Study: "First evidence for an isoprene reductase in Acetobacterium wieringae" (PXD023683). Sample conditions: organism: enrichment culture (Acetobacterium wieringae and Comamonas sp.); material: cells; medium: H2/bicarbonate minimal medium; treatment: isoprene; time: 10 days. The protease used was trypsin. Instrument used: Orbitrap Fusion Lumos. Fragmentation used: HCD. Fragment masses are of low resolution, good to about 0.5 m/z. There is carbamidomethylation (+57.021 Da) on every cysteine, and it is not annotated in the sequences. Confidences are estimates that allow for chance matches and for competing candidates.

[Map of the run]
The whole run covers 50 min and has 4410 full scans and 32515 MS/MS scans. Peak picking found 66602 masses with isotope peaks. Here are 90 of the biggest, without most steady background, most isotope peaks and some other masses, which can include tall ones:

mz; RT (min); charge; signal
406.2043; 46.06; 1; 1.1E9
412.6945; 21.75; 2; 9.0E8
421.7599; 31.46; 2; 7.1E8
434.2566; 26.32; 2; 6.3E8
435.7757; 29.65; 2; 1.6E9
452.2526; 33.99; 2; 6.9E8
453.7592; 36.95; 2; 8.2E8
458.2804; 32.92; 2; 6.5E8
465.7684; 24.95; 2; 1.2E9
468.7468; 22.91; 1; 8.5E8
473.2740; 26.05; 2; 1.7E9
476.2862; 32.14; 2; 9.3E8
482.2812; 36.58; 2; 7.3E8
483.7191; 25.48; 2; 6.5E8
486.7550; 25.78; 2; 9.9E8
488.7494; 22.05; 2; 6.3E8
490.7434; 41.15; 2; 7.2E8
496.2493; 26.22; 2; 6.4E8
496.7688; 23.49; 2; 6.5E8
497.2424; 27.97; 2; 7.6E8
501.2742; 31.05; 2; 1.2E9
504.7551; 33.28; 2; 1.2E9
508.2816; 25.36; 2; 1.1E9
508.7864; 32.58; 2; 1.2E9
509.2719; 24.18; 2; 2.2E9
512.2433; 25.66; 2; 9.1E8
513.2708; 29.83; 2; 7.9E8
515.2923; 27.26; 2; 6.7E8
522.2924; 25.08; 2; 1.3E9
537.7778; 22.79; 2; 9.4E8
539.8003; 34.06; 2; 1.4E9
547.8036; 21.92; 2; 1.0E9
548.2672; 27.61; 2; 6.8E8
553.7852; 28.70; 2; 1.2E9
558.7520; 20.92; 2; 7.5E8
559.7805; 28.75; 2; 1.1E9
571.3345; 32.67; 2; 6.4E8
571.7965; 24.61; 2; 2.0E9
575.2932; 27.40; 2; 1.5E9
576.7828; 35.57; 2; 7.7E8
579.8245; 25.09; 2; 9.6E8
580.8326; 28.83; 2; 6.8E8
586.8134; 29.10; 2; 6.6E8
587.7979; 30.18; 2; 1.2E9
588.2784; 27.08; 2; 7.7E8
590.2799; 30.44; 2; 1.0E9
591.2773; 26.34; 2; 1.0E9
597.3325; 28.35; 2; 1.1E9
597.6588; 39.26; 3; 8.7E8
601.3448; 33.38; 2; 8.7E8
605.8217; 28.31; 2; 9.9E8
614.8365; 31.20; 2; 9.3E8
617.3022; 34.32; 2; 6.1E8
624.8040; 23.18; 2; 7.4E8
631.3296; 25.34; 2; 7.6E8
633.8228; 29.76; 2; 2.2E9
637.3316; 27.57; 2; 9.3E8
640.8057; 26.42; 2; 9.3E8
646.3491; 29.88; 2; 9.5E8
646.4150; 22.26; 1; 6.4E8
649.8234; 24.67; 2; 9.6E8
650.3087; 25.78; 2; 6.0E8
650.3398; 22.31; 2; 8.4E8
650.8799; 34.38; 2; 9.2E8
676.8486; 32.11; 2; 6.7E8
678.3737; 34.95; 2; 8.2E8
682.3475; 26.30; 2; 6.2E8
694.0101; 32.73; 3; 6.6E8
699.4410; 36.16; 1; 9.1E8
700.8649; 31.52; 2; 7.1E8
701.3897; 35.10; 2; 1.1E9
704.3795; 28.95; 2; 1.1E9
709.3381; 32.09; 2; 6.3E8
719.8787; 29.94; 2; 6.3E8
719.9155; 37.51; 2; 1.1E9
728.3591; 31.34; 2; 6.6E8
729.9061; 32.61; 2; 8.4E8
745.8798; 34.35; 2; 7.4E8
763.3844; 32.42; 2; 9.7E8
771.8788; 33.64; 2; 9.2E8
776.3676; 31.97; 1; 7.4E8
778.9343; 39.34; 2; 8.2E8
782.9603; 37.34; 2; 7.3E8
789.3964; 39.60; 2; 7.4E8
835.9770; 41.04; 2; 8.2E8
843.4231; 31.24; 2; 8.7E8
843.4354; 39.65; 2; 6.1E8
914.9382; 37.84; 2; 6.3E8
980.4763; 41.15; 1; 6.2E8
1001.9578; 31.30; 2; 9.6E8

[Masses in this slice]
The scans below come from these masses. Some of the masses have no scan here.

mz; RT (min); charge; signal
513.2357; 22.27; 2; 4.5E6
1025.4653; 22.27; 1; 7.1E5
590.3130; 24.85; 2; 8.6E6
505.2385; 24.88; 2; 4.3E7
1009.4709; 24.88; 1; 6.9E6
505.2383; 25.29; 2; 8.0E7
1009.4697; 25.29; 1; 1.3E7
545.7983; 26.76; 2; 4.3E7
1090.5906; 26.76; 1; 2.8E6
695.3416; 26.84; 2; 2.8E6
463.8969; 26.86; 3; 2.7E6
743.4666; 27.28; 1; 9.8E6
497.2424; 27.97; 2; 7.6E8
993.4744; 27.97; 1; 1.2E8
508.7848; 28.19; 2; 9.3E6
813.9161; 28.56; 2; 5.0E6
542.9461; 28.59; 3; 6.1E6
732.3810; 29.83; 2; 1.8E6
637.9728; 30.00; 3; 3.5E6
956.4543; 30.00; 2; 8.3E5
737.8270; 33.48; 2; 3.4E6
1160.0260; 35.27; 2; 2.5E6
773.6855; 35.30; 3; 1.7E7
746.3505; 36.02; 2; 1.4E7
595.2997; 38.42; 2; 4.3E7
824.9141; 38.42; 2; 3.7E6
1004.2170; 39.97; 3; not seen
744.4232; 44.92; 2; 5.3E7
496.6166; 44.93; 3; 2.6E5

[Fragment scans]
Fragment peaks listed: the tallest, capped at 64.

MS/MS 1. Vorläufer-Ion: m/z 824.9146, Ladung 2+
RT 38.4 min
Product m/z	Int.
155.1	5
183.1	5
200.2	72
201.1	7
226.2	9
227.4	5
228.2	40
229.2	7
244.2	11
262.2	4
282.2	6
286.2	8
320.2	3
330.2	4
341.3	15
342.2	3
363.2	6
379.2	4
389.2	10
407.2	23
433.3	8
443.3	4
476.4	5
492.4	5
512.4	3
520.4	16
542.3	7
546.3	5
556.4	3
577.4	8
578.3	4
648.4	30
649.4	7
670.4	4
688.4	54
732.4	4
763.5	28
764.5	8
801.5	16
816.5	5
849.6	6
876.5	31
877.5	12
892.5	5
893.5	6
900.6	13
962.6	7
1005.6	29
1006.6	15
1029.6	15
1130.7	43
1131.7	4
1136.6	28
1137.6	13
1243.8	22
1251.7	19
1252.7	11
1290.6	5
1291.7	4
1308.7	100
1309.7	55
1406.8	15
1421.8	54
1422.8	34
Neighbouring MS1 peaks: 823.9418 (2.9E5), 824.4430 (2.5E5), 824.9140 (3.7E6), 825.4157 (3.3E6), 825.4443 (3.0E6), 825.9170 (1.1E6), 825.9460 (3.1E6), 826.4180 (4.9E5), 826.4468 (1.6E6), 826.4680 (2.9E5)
Proposed peptide: NIIGDMELDATLTSR 99%
Interpreted peaks: 200.2 (a2) | 228.2 (b2) | 244.2 (y2-18) | 262.2 (y2) | 341.3 (b3) | 363.2 (y3) | 476.4 (y4) | 577.4 (y5) | 648.4 (y6) | 649.4 (y6 iso1) | 763.5 (y7) | 764.5 (y7 iso1) | 876.5 (y8) | 877.5 (y8 iso1) | 1005.6 (y9) | 1006.6 (y9 iso1) | 1136.6 (y10) | 1137.6 (y10 iso1) | 1251.7 (y11) | 1252.7 (y11 iso1) | 1290.6 (y12-18) | 1308.7 (y12) | 1309.7 (y12 iso1) | 1421.8 (y13) | 1422.8 (y13 iso1)

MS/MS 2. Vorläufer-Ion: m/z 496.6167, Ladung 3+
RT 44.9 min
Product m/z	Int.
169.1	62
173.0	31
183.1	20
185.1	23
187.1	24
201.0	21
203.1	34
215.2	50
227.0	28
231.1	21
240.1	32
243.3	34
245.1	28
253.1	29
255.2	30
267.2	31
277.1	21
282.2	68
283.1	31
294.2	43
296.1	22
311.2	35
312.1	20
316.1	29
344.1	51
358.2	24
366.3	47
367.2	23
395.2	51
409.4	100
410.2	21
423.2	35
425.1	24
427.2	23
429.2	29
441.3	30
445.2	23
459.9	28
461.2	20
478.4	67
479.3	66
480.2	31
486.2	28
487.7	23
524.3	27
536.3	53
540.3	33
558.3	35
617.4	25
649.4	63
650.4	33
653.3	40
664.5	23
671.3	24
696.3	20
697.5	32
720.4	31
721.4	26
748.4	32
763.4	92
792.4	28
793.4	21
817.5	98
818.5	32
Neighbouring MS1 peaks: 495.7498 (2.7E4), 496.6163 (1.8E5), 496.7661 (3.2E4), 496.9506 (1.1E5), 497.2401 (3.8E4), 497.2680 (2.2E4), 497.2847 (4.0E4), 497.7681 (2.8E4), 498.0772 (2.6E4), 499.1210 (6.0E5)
Proposed peptide: LTVDEIPAILEKF 99%
Interpreted peaks: 187.1 (a2) | 215.2 (b2) | 294.2 (y2) | 296.1 (b3-18) | 409.4 (y7^2) | 423.2 (y3) | 429.2 (b4) | 524.3 (b10-18^2) | 536.3 (y4) | 540.3 (b5-18) | 558.3 (b5) | 649.4 (y5) | 650.4 (y5 iso1) | 720.4 (y6) | 817.5 (y7) | 818.5 (y7 iso1)

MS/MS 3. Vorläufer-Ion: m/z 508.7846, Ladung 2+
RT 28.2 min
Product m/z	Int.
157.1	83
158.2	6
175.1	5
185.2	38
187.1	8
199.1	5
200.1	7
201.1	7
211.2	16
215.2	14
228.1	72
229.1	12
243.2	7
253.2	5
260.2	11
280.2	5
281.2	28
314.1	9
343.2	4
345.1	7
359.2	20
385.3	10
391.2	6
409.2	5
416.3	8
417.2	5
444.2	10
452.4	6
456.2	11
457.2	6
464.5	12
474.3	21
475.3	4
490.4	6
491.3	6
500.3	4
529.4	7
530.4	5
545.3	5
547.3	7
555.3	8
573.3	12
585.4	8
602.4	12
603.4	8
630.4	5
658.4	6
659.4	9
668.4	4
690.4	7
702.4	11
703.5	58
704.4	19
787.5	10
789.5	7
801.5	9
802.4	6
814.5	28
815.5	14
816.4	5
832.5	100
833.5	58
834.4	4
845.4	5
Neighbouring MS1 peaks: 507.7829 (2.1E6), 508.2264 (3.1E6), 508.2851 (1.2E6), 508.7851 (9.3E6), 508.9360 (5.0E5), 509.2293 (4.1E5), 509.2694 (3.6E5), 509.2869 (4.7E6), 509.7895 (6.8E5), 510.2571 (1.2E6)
Proposed peptide: ALETQDVIK 90%
Interpreted peaks: 157.1 (a2) | 185.2 (b2) | 243.2 (y2-17) | 260.2 (y2) | 314.1 (b3) | 359.2 (y3) | 464.5 (y8-18^2) | 474.3 (y4) | 475.3 (y4 iso1) | 585.4 (y5-17) | 602.4 (y5) | 658.4 (b6) | 703.5 (y6) | 704.4 (y6 iso1) | 814.5 (y7-18) | 832.5 (y7) | 833.5 (y7 iso1)

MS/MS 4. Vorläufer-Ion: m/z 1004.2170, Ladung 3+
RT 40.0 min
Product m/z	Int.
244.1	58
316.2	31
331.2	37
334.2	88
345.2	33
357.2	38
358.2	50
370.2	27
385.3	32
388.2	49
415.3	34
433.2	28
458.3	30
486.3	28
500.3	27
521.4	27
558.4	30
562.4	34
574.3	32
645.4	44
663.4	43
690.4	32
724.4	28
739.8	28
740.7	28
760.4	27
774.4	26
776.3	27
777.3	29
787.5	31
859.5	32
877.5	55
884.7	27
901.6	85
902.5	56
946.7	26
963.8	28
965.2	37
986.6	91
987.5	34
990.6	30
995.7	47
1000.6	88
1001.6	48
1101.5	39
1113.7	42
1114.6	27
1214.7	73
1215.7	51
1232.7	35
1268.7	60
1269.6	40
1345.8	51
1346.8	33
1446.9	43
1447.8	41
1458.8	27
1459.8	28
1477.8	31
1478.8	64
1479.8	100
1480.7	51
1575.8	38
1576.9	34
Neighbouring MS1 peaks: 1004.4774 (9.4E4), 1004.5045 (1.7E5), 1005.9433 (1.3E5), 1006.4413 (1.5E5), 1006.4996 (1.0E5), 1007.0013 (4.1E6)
Proposed peptide: unidentified

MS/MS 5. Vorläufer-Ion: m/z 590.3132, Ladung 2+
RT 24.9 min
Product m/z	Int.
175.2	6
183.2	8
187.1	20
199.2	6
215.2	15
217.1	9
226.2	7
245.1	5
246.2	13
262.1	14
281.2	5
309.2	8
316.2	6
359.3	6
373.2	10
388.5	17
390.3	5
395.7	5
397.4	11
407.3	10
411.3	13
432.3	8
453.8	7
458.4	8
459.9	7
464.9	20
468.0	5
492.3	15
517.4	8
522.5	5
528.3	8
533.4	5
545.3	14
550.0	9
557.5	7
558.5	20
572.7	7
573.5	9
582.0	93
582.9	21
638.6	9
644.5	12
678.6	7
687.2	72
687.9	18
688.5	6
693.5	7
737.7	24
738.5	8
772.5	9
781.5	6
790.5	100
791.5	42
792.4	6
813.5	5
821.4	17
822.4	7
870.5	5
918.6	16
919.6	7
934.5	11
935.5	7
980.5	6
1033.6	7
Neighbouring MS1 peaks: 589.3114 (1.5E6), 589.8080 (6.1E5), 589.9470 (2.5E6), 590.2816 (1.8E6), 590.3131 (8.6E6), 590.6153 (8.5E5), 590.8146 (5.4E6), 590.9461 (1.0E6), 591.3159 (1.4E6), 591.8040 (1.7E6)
Proposed peptide: M[Oxidation]NKPGNYLVK 99%
Interpreted peaks: 245.1 (b2-17) | 246.2 (y2) | 262.1 (b2) | 359.3 (y3) | 373.2 (b3-17) | 390.3 (b3) | 411.3 (b7^2) | 459.9 (y8^2) | 522.5 (y4) | 693.5 (y6) | 772.5 (y7-18) | 790.5 (y7) | 791.5 (y7 iso1) | 821.4 (b7) | 822.4 (b7 iso1) | 918.6 (y8) | 919.6 (y8 iso1) | 934.5 (b8) | 935.5 (b8 iso1) | 1033.6 (b9)

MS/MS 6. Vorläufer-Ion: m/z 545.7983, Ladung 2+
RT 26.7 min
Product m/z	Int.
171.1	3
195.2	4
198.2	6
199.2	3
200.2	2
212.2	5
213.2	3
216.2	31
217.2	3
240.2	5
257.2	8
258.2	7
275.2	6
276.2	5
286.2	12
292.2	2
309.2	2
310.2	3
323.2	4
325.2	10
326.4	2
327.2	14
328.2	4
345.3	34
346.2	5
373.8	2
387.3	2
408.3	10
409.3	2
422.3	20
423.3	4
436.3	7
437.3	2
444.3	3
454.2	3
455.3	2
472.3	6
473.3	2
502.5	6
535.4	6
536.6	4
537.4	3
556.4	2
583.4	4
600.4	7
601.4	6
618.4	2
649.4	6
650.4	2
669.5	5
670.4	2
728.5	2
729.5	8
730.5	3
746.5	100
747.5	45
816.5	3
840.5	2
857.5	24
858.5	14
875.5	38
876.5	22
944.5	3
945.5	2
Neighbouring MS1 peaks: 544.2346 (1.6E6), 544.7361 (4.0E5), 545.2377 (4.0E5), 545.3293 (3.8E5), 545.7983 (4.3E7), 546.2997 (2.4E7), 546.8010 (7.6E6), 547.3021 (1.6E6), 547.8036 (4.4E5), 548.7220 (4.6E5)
Proposed peptide: SKEPNIFQK 99%
Interpreted peaks: 198.2 (b2-18) | 216.2 (b2) | 257.2 (y2-18) | 275.2 (y2) | 325.2 (y5^2) | 327.2 (b3-18) | 345.3 (b3) | 373.8 (y6^2) | 422.3 (y3) | 423.3 (y3 iso1) | 535.4 (y4) | 556.4 (b5) | 649.4 (y5) | 650.4 (y5 iso1) | 669.5 (b6) | 670.4 (b6 iso1) | 729.5 (y6-17) | 730.5 (y6-17 iso1) | 746.5 (y6) | 747.5 (y6 iso1) | 816.5 (b7) | 857.5 (y7-18) | 875.5 (y7) | 876.5 (y7 iso1) | 944.5 (b8) | 945.5 (b8 iso1)

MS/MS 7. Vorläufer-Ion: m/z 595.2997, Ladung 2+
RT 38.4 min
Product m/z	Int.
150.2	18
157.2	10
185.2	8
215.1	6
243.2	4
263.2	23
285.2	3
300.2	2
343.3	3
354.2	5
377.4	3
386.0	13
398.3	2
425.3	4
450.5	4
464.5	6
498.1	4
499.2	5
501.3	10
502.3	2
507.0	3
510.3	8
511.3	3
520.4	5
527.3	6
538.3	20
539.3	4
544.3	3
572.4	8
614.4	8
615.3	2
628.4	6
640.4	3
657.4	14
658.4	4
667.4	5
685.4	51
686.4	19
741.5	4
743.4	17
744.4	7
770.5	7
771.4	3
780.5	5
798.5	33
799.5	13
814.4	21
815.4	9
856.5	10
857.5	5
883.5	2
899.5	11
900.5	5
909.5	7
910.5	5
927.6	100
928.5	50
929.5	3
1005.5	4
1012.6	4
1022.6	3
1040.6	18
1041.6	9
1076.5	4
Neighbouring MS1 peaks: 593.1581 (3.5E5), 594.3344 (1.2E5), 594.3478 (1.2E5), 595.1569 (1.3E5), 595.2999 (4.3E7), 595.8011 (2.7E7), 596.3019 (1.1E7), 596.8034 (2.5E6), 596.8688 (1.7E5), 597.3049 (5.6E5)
Proposed peptide: LADTHFIELM 99%
Interpreted peaks: 150.2 (y1) | 157.2 (a2) | 185.2 (b2) | 263.2 (y2) | 300.2 (b3) | 510.3 (a5) | 520.4 (b5-18) | 538.3 (b5) | 539.3 (b5 iso1) | 657.4 (a6) | 667.4 (b6-18) | 685.4 (b6) | 686.4 (b6 iso1) | 770.5 (a7) | 780.5 (b7-18) | 798.5 (b7) | 799.5 (b7 iso1) | 899.5 (a8) | 909.5 (b8-18) | 910.5 (b8-18 iso1) | 927.6 (b8) | 928.5 (b8 iso1) | 1005.5 (y8) | 1022.6 (b9-18) | 1040.6 (b9) | 1041.6 (b9 iso1) | 1076.5 (y9)

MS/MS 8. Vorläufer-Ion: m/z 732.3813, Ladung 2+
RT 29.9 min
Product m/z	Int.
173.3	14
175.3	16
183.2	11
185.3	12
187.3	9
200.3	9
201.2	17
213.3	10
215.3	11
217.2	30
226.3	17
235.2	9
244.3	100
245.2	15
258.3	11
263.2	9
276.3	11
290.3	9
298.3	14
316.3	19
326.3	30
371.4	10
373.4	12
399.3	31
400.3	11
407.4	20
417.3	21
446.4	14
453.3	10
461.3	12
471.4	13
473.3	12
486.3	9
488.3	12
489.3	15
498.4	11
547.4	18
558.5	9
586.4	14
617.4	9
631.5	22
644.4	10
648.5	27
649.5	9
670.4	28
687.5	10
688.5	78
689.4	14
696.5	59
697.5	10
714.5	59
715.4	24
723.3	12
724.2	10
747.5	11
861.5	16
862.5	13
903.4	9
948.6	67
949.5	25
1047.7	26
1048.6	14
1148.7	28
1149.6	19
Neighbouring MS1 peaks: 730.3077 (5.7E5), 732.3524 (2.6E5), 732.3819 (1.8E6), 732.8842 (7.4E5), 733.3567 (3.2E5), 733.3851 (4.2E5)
Proposed peptide: TDVTVSNVTTGIEK 99%
Interpreted peaks: 217.2 (b2) | 258.3 (y2-18) | 276.3 (y2) | 298.3 (b3-18) | 316.3 (b3) | 371.4 (y3-18) | 399.3 (b4-18) | 400.3 (b4-18 iso1) | 417.3 (b4) | 446.4 (y4) | 488.3 (a5) | 498.4 (b5-18) | 547.4 (y5) | 648.5 (y6) | 649.5 (y6 iso1) | 723.3 (p-18^2) | 747.5 (y7) | 861.5 (y8) | 948.6 (y9) | 949.5 (y9 iso1) | 1047.7 (y10) | 1048.6 (y10 iso1) | 1148.7 (y11) | 1149.6 (y11 iso1)

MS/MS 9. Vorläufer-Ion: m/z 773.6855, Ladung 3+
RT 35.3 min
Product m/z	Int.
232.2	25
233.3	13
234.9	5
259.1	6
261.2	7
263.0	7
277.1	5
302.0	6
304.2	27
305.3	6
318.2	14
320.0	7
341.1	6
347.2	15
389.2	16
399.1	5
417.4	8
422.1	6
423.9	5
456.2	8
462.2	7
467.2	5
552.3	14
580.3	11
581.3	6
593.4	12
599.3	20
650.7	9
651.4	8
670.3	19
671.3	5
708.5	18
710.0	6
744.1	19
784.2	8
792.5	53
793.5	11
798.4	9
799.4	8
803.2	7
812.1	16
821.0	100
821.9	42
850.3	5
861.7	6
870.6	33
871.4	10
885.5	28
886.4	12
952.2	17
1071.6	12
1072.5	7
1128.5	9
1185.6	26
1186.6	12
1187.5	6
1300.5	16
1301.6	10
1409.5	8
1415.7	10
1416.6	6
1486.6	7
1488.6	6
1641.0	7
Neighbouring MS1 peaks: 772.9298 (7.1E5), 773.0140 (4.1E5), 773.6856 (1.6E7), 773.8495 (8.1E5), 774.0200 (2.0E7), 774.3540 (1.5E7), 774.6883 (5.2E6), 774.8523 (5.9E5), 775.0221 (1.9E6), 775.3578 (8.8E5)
Proposed peptide: VGFIYVGPADDGGWSQAHDN[Deamidated]GR 98%
Interpreted peaks: 232.2 (y2) | 304.2 (b3) | 347.2 (y3) | 462.2 (y4) | 552.3 (a5) | 580.3 (b5) | 593.4 (y11^2) | 599.3 (y5) | 650.7 (y12^2) | 670.3 (y6) | 671.3 (y6 iso1) | 708.5 (y13^2 or a7) | 744.1 (y14^2) | 792.5 (y15^2) | 798.4 (y7) | 812.1 (y16-18^2) | 821.0 (y16^2) | 870.6 (y17^2) | 885.5 (y8) | 886.4 (y8 iso1) | 952.2 (y18^2) | 1071.6 (y9) | 1072.5 (y9 iso1) | 1128.5 (y10) | 1185.6 (y11) | 1186.6 (y11 iso1) | 1300.5 (y12) | 1301.6 (y12 iso1) | 1415.7 (y13) | 1416.6 (y13 iso1) | 1486.6 (y14)

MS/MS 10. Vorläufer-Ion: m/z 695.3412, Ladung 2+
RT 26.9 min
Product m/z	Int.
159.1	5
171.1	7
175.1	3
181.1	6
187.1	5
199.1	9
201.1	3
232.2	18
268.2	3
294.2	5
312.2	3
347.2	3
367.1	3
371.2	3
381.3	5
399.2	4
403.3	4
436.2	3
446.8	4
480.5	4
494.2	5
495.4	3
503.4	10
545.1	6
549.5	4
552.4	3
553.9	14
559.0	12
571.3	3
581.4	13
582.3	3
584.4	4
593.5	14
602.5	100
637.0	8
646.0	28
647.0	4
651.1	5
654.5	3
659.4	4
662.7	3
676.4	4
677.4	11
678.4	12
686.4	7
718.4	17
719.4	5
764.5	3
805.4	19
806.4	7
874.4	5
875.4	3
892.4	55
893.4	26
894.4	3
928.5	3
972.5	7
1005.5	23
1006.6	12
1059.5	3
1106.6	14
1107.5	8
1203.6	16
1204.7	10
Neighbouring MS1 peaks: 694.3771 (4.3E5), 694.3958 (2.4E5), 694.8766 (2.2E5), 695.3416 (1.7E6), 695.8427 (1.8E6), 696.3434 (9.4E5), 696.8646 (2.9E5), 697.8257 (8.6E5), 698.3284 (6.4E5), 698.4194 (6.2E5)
Proposed peptide: VSPTISSHSFDGR 99%
Interpreted peaks: 159.1 (a2) | 175.1 (y1) | 187.1 (b2) | 232.2 (y2) | 347.2 (y3) | 367.1 (b4-18) | 403.3 (y7^2) | 446.8 (y8^2) | 494.2 (y4) | 503.4 (y9^2) | 553.9 (y10^2) | 581.4 (y5) | 582.3 (y5 iso1) | 593.5 (y11-18^2) | 602.5 (y11^2) | 646.0 (y12^2) | 654.5 (b7-18) | 686.4 (p-18^2) | 718.4 (y6) | 719.4 (y6 iso1) | 805.4 (y7) | 806.4 (y7 iso1) | 874.4 (y8-18) | 892.4 (y8) | 893.4 (y8 iso1) | 1005.5 (y9) | 1006.6 (y9 iso1) | 1106.6 (y10) | 1107.5 (y10 iso1) | 1203.6 (y11) | 1204.7 (y11 iso1)

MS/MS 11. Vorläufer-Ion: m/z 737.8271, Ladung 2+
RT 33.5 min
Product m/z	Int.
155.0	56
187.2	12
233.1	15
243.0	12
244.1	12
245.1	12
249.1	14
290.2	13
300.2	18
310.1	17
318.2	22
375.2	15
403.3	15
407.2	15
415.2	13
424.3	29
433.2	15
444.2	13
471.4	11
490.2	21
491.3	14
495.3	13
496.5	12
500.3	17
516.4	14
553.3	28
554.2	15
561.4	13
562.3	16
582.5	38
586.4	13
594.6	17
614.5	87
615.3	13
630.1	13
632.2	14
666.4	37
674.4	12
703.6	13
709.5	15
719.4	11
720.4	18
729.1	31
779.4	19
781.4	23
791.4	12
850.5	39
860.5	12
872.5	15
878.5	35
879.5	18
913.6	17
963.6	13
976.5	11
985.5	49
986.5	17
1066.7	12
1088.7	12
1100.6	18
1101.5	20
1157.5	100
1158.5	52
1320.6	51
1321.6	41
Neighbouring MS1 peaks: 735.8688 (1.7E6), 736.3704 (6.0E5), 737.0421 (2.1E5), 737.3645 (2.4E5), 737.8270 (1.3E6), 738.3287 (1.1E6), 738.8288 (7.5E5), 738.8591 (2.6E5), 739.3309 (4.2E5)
Proposed peptide: GPYGN[Deamidated]GFDIENYK 98%
Interpreted peaks: 155.0 (b2) | 290.2 (a3) | 300.2 (b3-18) | 310.1 (y2) | 318.2 (b3) | 375.2 (b4) | 407.2 (y3-17) | 424.3 (y3) | 490.2 (b5) | 553.3 (y4) | 666.4 (y5) | 709.5 (y12^2) | 729.1 (p-18^2) | 781.4 (y6) | 791.4 (b8-18) | 985.5 (y8) | 986.5 (y8 iso1) | 1100.6 (y9) | 1157.5 (y10) | 1158.5 (y10 iso1) | 1320.6 (y11) | 1321.6 (y11 iso1)

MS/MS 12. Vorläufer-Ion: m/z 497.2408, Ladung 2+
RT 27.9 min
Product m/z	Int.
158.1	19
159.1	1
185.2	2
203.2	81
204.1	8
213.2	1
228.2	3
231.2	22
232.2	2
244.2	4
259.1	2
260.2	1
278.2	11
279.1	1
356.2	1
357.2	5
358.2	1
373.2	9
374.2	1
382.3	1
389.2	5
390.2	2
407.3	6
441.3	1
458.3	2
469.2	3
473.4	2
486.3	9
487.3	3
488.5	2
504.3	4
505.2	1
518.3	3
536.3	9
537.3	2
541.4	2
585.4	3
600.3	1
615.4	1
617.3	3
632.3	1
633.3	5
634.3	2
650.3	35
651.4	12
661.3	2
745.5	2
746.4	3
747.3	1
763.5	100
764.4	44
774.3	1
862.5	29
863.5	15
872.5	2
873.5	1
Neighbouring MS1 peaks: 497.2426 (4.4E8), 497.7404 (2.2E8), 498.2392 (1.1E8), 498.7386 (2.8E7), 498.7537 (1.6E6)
Proposed peptide: MVINEEMK 99%
Interpreted peaks: 203.2 (a2) | 231.2 (b2) | 278.2 (y2) | 373.2 (y6-18^2) | 389.2 (y3-18) | 407.3 (y3) | 458.3 (b4) | 518.3 (y4-18) | 536.3 (y4) | 537.3 (y4 iso1) | 633.3 (y5-17) | 634.3 (y5-17 iso1) | 650.3 (y5) | 651.4 (y5 iso1) | 746.4 (y6-17) | 747.3 (y6-17 iso1) | 763.5 (y6) | 764.4 (y6 iso1) | 862.5 (y7) | 863.5 (y7 iso1)

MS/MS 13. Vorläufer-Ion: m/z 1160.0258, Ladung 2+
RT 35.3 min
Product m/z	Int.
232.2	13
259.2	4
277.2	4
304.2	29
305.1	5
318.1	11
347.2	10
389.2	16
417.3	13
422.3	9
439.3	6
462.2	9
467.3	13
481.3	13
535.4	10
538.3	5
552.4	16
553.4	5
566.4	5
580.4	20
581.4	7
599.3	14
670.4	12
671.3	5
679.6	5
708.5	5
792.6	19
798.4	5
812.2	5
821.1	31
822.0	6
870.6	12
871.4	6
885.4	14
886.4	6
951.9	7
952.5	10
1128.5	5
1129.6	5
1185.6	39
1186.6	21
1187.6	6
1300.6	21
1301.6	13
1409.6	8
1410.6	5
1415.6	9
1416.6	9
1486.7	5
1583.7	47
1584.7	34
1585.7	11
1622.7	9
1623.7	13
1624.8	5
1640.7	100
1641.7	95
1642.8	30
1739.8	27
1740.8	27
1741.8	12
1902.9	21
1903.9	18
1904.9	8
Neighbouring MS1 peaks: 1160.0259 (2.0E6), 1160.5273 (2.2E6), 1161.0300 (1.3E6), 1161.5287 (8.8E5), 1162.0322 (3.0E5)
The same neutral mass as scan 9, in a different charge state and at about the same time. Recurring here: that scan's y11, y12, y13, y14, y15^2, y16^2, y17^2 and y18^2.
Proposed peptide: VGFIYVGPADDGGWSQAHDN[Deamidated]GR 99%
Interpreted peaks: 232.2 (y2) | 304.2 (b3) | 347.2 (y3) | 389.2 (a4) | 417.3 (b4) | 462.2 (y4) | 552.4 (a5) | 580.4 (b5) | 581.4 (b5 iso1) | 599.3 (y5) | 670.4 (y6) | 671.3 (y6 iso1) | 679.6 (b6) | 792.6 (y15^2) | 798.4 (y7) | 821.1 (y16^2) | 870.6 (y17^2) | 885.4 (y8) | 951.9 (y18^2) | 1128.5 (y10) | 1185.6 (y11) | 1186.6 (y11 iso1) | 1300.6 (y12) | 1301.6 (y12 iso1) | 1415.6 (y13) | 1416.6 (y13 iso1) | 1486.7 (y14) | 1583.7 (y15) | 1584.7 (y15 iso1) | 1622.7 (y16-18) | 1623.7 (y16-17) | 1624.8 (y16-17 iso1) | 1640.7 (y16) | 1641.7 (y16 iso1) | 1739.8 (y17) | 1740.8 (y17 iso1) | 1902.9 (y18) | 1903.9 (y18 iso1)

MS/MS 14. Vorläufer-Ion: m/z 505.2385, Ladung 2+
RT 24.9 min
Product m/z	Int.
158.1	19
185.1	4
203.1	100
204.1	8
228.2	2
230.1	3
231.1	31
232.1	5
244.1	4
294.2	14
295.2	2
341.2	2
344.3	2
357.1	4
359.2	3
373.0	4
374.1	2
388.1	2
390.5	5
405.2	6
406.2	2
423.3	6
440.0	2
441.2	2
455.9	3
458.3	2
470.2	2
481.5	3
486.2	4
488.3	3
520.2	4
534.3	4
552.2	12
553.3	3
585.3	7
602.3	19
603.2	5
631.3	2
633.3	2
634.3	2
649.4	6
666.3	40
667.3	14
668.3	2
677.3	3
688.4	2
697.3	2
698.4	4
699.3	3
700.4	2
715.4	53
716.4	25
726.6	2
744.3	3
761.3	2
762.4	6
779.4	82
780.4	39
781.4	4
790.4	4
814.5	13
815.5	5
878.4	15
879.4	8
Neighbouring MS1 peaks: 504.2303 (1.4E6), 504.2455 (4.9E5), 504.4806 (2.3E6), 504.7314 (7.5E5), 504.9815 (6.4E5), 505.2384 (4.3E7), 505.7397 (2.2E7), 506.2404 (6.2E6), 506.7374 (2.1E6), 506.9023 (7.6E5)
Against scan 12, the neutral mass is about 16.00 Da heavier. Recurring here: that scan's b2 and b4. Shifted by that mass: scan 12's y2 to 294.2, y3 to 423.3, y4 to 552.2, y5 to 666.3, y6 to 779.4.
Proposed peptide: MVINEEM[Oxidation]K 99%
Interpreted peaks: 203.1 (a2) | 231.1 (b2) | 294.2 (y2) | 405.2 (y3-18) | 423.3 (y3) | 458.3 (b4) | 534.3 (y4-18) | 552.2 (y4) | 553.3 (y4 iso1) | 666.3 (y5) | 667.3 (y5 iso1) | 698.4 (b6-18) | 716.4 (b6) | 761.3 (y6-18) | 762.4 (y6-17) | 779.4 (y6) | 780.4 (y6 iso1) | 878.4 (y7) | 879.4 (y7 iso1)

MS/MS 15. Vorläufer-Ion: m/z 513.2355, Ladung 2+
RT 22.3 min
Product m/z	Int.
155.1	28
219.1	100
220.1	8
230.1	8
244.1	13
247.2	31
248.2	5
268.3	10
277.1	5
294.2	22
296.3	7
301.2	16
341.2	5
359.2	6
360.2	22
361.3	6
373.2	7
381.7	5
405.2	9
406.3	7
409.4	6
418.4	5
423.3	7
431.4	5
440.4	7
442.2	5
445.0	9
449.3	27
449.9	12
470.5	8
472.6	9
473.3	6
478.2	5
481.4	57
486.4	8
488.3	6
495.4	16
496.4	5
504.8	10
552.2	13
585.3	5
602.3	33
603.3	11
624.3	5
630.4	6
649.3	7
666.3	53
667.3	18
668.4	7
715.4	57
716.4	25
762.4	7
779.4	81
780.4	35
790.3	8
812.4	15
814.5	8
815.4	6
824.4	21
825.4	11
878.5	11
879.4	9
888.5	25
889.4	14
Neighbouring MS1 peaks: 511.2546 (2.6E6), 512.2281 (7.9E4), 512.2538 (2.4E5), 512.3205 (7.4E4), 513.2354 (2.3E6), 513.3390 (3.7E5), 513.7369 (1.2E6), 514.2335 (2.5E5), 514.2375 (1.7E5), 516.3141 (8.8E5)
Against scan 14, this peptide measures about 15.99 Da heavier. Shared peaks include that scan's y2, y3, y4, y5, y6 and y7. Shifted by that mass: that scan's b2 to 247.2.
Proposed peptide: M[Oxidation]VINEEM[Oxidation]K 99%
Interpreted peaks: 219.1 (a2) | 230.1 (b2-17) | 247.2 (b2) | 294.2 (y2) | 360.2 (b3) | 361.3 (b3 iso1) | 405.2 (y3-18) | 423.3 (y3) | 552.2 (y4) | 585.3 (b5-18) | 603.3 (b5) | 649.3 (y5-17) | 666.3 (y5) | 667.3 (y5 iso1) | 762.4 (y6-17) | 779.4 (y6) | 780.4 (y6 iso1) | 878.5 (y7) | 879.4 (b7)

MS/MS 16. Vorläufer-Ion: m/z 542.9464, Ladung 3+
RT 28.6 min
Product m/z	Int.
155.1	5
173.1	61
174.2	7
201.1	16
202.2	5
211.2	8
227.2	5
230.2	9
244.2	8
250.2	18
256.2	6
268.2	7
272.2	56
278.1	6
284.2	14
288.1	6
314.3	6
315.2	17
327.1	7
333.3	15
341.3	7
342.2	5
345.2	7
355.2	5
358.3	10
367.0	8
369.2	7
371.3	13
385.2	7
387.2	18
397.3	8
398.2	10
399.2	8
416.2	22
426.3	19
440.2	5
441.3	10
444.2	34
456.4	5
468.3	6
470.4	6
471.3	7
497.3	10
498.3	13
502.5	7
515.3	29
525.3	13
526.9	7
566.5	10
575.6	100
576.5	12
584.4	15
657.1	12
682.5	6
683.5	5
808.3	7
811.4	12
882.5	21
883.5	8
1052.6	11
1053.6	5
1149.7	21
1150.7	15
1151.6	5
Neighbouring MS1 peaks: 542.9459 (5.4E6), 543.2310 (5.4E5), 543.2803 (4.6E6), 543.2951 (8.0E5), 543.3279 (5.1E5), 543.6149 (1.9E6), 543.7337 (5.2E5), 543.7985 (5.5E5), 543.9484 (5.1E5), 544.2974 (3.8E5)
Proposed peptide: SINYPGLAEQQAAHK 99%
Interpreted peaks: 173.1 (a2) | 201.1 (b2) | 284.2 (y2) | 315.2 (b3) | 355.2 (y3) | 397.3 (y7-18^2) | 426.3 (y4) | 498.3 (y9^2) | 526.9 (y10^2) | 566.5 (y11-18^2) | 575.6 (y11^2) | 657.1 (y12^2) | 682.5 (y6) | 811.4 (y7) | 882.5 (y8) | 883.5 (y8 iso1) | 1052.6 (y10) | 1053.6 (y10 iso1) | 1149.7 (y11) | 1150.7 (y11 iso1)

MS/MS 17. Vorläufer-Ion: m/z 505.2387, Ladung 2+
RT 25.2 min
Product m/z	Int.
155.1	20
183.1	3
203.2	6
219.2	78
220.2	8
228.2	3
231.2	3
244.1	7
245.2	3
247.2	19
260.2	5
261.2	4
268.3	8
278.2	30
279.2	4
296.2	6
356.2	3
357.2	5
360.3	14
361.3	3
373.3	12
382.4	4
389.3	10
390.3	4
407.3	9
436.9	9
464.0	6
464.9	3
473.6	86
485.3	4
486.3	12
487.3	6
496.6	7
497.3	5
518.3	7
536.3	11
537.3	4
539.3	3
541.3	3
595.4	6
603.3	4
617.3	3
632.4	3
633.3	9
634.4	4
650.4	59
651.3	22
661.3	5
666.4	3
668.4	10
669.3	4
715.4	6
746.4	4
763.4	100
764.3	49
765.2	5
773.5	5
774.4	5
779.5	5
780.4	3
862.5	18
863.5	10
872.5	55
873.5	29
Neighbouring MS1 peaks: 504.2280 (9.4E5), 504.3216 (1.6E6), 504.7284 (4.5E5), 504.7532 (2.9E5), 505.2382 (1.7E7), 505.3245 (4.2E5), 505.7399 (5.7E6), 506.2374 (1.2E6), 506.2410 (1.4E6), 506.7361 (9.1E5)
Relative to scan 15, this peptide measures about 15.99 Da lighter. Shared peaks include scan 15's b2, b3 and b5. Shifted by that mass: scan 15's y2 to 278.2, y3 to 407.3, y4 to 536.3, y5 to 650.4, y6 to 763.4.
Proposed peptide: M[Oxidation]VINEEMK 99%
Interpreted peaks: 219.2 (a2) | 247.2 (b2) | 260.2 (y2-18) | 278.2 (y2) | 360.3 (b3) | 361.3 (b3 iso1) | 373.3 (y6-18^2) | 389.3 (y3-18) | 407.3 (y3) | 518.3 (y4-18) | 536.3 (y4) | 537.3 (y4 iso1) | 603.3 (b5) | 632.4 (y5-18) | 633.3 (y5-17) | 634.4 (y5-17 iso1) | 650.4 (y5) | 651.3 (y5 iso1) | 715.4 (b6-17) | 746.4 (y6-17) | 763.4 (y6) | 764.3 (y6 iso1) | 862.5 (y7)

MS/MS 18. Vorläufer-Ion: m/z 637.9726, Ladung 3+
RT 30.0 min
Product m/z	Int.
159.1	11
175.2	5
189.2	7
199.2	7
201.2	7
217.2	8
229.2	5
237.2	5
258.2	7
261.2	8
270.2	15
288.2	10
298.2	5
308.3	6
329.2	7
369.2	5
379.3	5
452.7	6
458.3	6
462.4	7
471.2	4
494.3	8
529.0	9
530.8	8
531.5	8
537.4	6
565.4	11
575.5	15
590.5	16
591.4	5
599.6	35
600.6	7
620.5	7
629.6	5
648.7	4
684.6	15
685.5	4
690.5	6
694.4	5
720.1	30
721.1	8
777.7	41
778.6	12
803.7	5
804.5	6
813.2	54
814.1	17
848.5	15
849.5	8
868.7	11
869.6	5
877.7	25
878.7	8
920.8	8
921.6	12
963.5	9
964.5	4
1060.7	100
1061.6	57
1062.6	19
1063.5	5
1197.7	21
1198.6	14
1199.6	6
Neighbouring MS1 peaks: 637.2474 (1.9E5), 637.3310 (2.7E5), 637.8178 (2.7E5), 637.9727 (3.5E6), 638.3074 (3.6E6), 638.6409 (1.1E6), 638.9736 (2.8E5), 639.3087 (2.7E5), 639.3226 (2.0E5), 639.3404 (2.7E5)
Proposed peptide: ASEADAAVHPDASDLSSLR 99%
Interpreted peaks: 159.1 (b2) | 175.2 (y1) | 270.2 (b3-18 or y2-18) | 288.2 (b3) | 462.4 (y4) | 530.8 (y10^2) | 575.5 (y5) | 590.5 (y11-18^2) | 599.6 (y11^2) | 684.6 (y13^2) | 690.5 (y6) | 720.1 (y14^2) | 777.7 (y15^2) | 813.2 (y16^2 or b17^2) | 848.5 (y8) | 849.5 (y8 iso1) | 868.7 (y17-18^2) | 877.7 (y17^2) | 920.8 (y18^2) | 963.5 (y9) | 964.5 (y9 iso1) | 1060.7 (y10) | 1061.6 (y10 iso1) | 1197.7 (y11) | 1198.6 (y11 iso1)

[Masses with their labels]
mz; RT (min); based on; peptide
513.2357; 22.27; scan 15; M[Oxidation]VINEEM[Oxidation]K
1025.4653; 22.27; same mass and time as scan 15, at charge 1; M[Oxidation]VINEEM[Oxidation]K
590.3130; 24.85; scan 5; M[Oxidation]NKPGNYLVK
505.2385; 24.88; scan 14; MVINEEM[Oxidation]K
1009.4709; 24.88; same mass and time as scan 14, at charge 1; MVINEEM[Oxidation]K
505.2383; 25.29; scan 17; M[Oxidation]VINEEMK
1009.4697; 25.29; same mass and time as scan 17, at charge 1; M[Oxidation]VINEEMK
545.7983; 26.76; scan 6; SKEPNIFQK
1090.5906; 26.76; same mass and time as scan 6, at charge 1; SKEPNIFQK
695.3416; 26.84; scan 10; VSPTISSHSFDGR
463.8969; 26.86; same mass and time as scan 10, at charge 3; VSPTISSHSFDGR
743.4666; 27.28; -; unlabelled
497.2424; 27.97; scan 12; MVINEEMK
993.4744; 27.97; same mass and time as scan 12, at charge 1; MVINEEMK
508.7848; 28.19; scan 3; ALETQDVIK
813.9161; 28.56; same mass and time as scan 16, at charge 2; SINYPGLAEQQAAHK
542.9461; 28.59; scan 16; SINYPGLAEQQAAHK
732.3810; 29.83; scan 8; TDVTVSNVTTGIEK
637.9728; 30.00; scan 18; ASEADAAVHPDASDLSSLR
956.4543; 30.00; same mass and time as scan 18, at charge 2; ASEADAAVHPDASDLSSLR
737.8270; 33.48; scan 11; GPYGN[Deamidated]GFDIENYK
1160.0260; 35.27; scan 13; VGFIYVGPADDGGWSQAHDN[Deamidated]GR
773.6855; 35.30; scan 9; VGFIYVGPADDGGWSQAHDN[Deamidated]GR
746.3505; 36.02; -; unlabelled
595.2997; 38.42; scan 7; LADTHFIELM
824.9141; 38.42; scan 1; NIIGDMELDATLTSR
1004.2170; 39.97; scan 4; unlabelled
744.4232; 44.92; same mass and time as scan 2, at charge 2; LTVDEIPAILEKF
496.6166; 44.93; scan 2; LTVDEIPAILEKF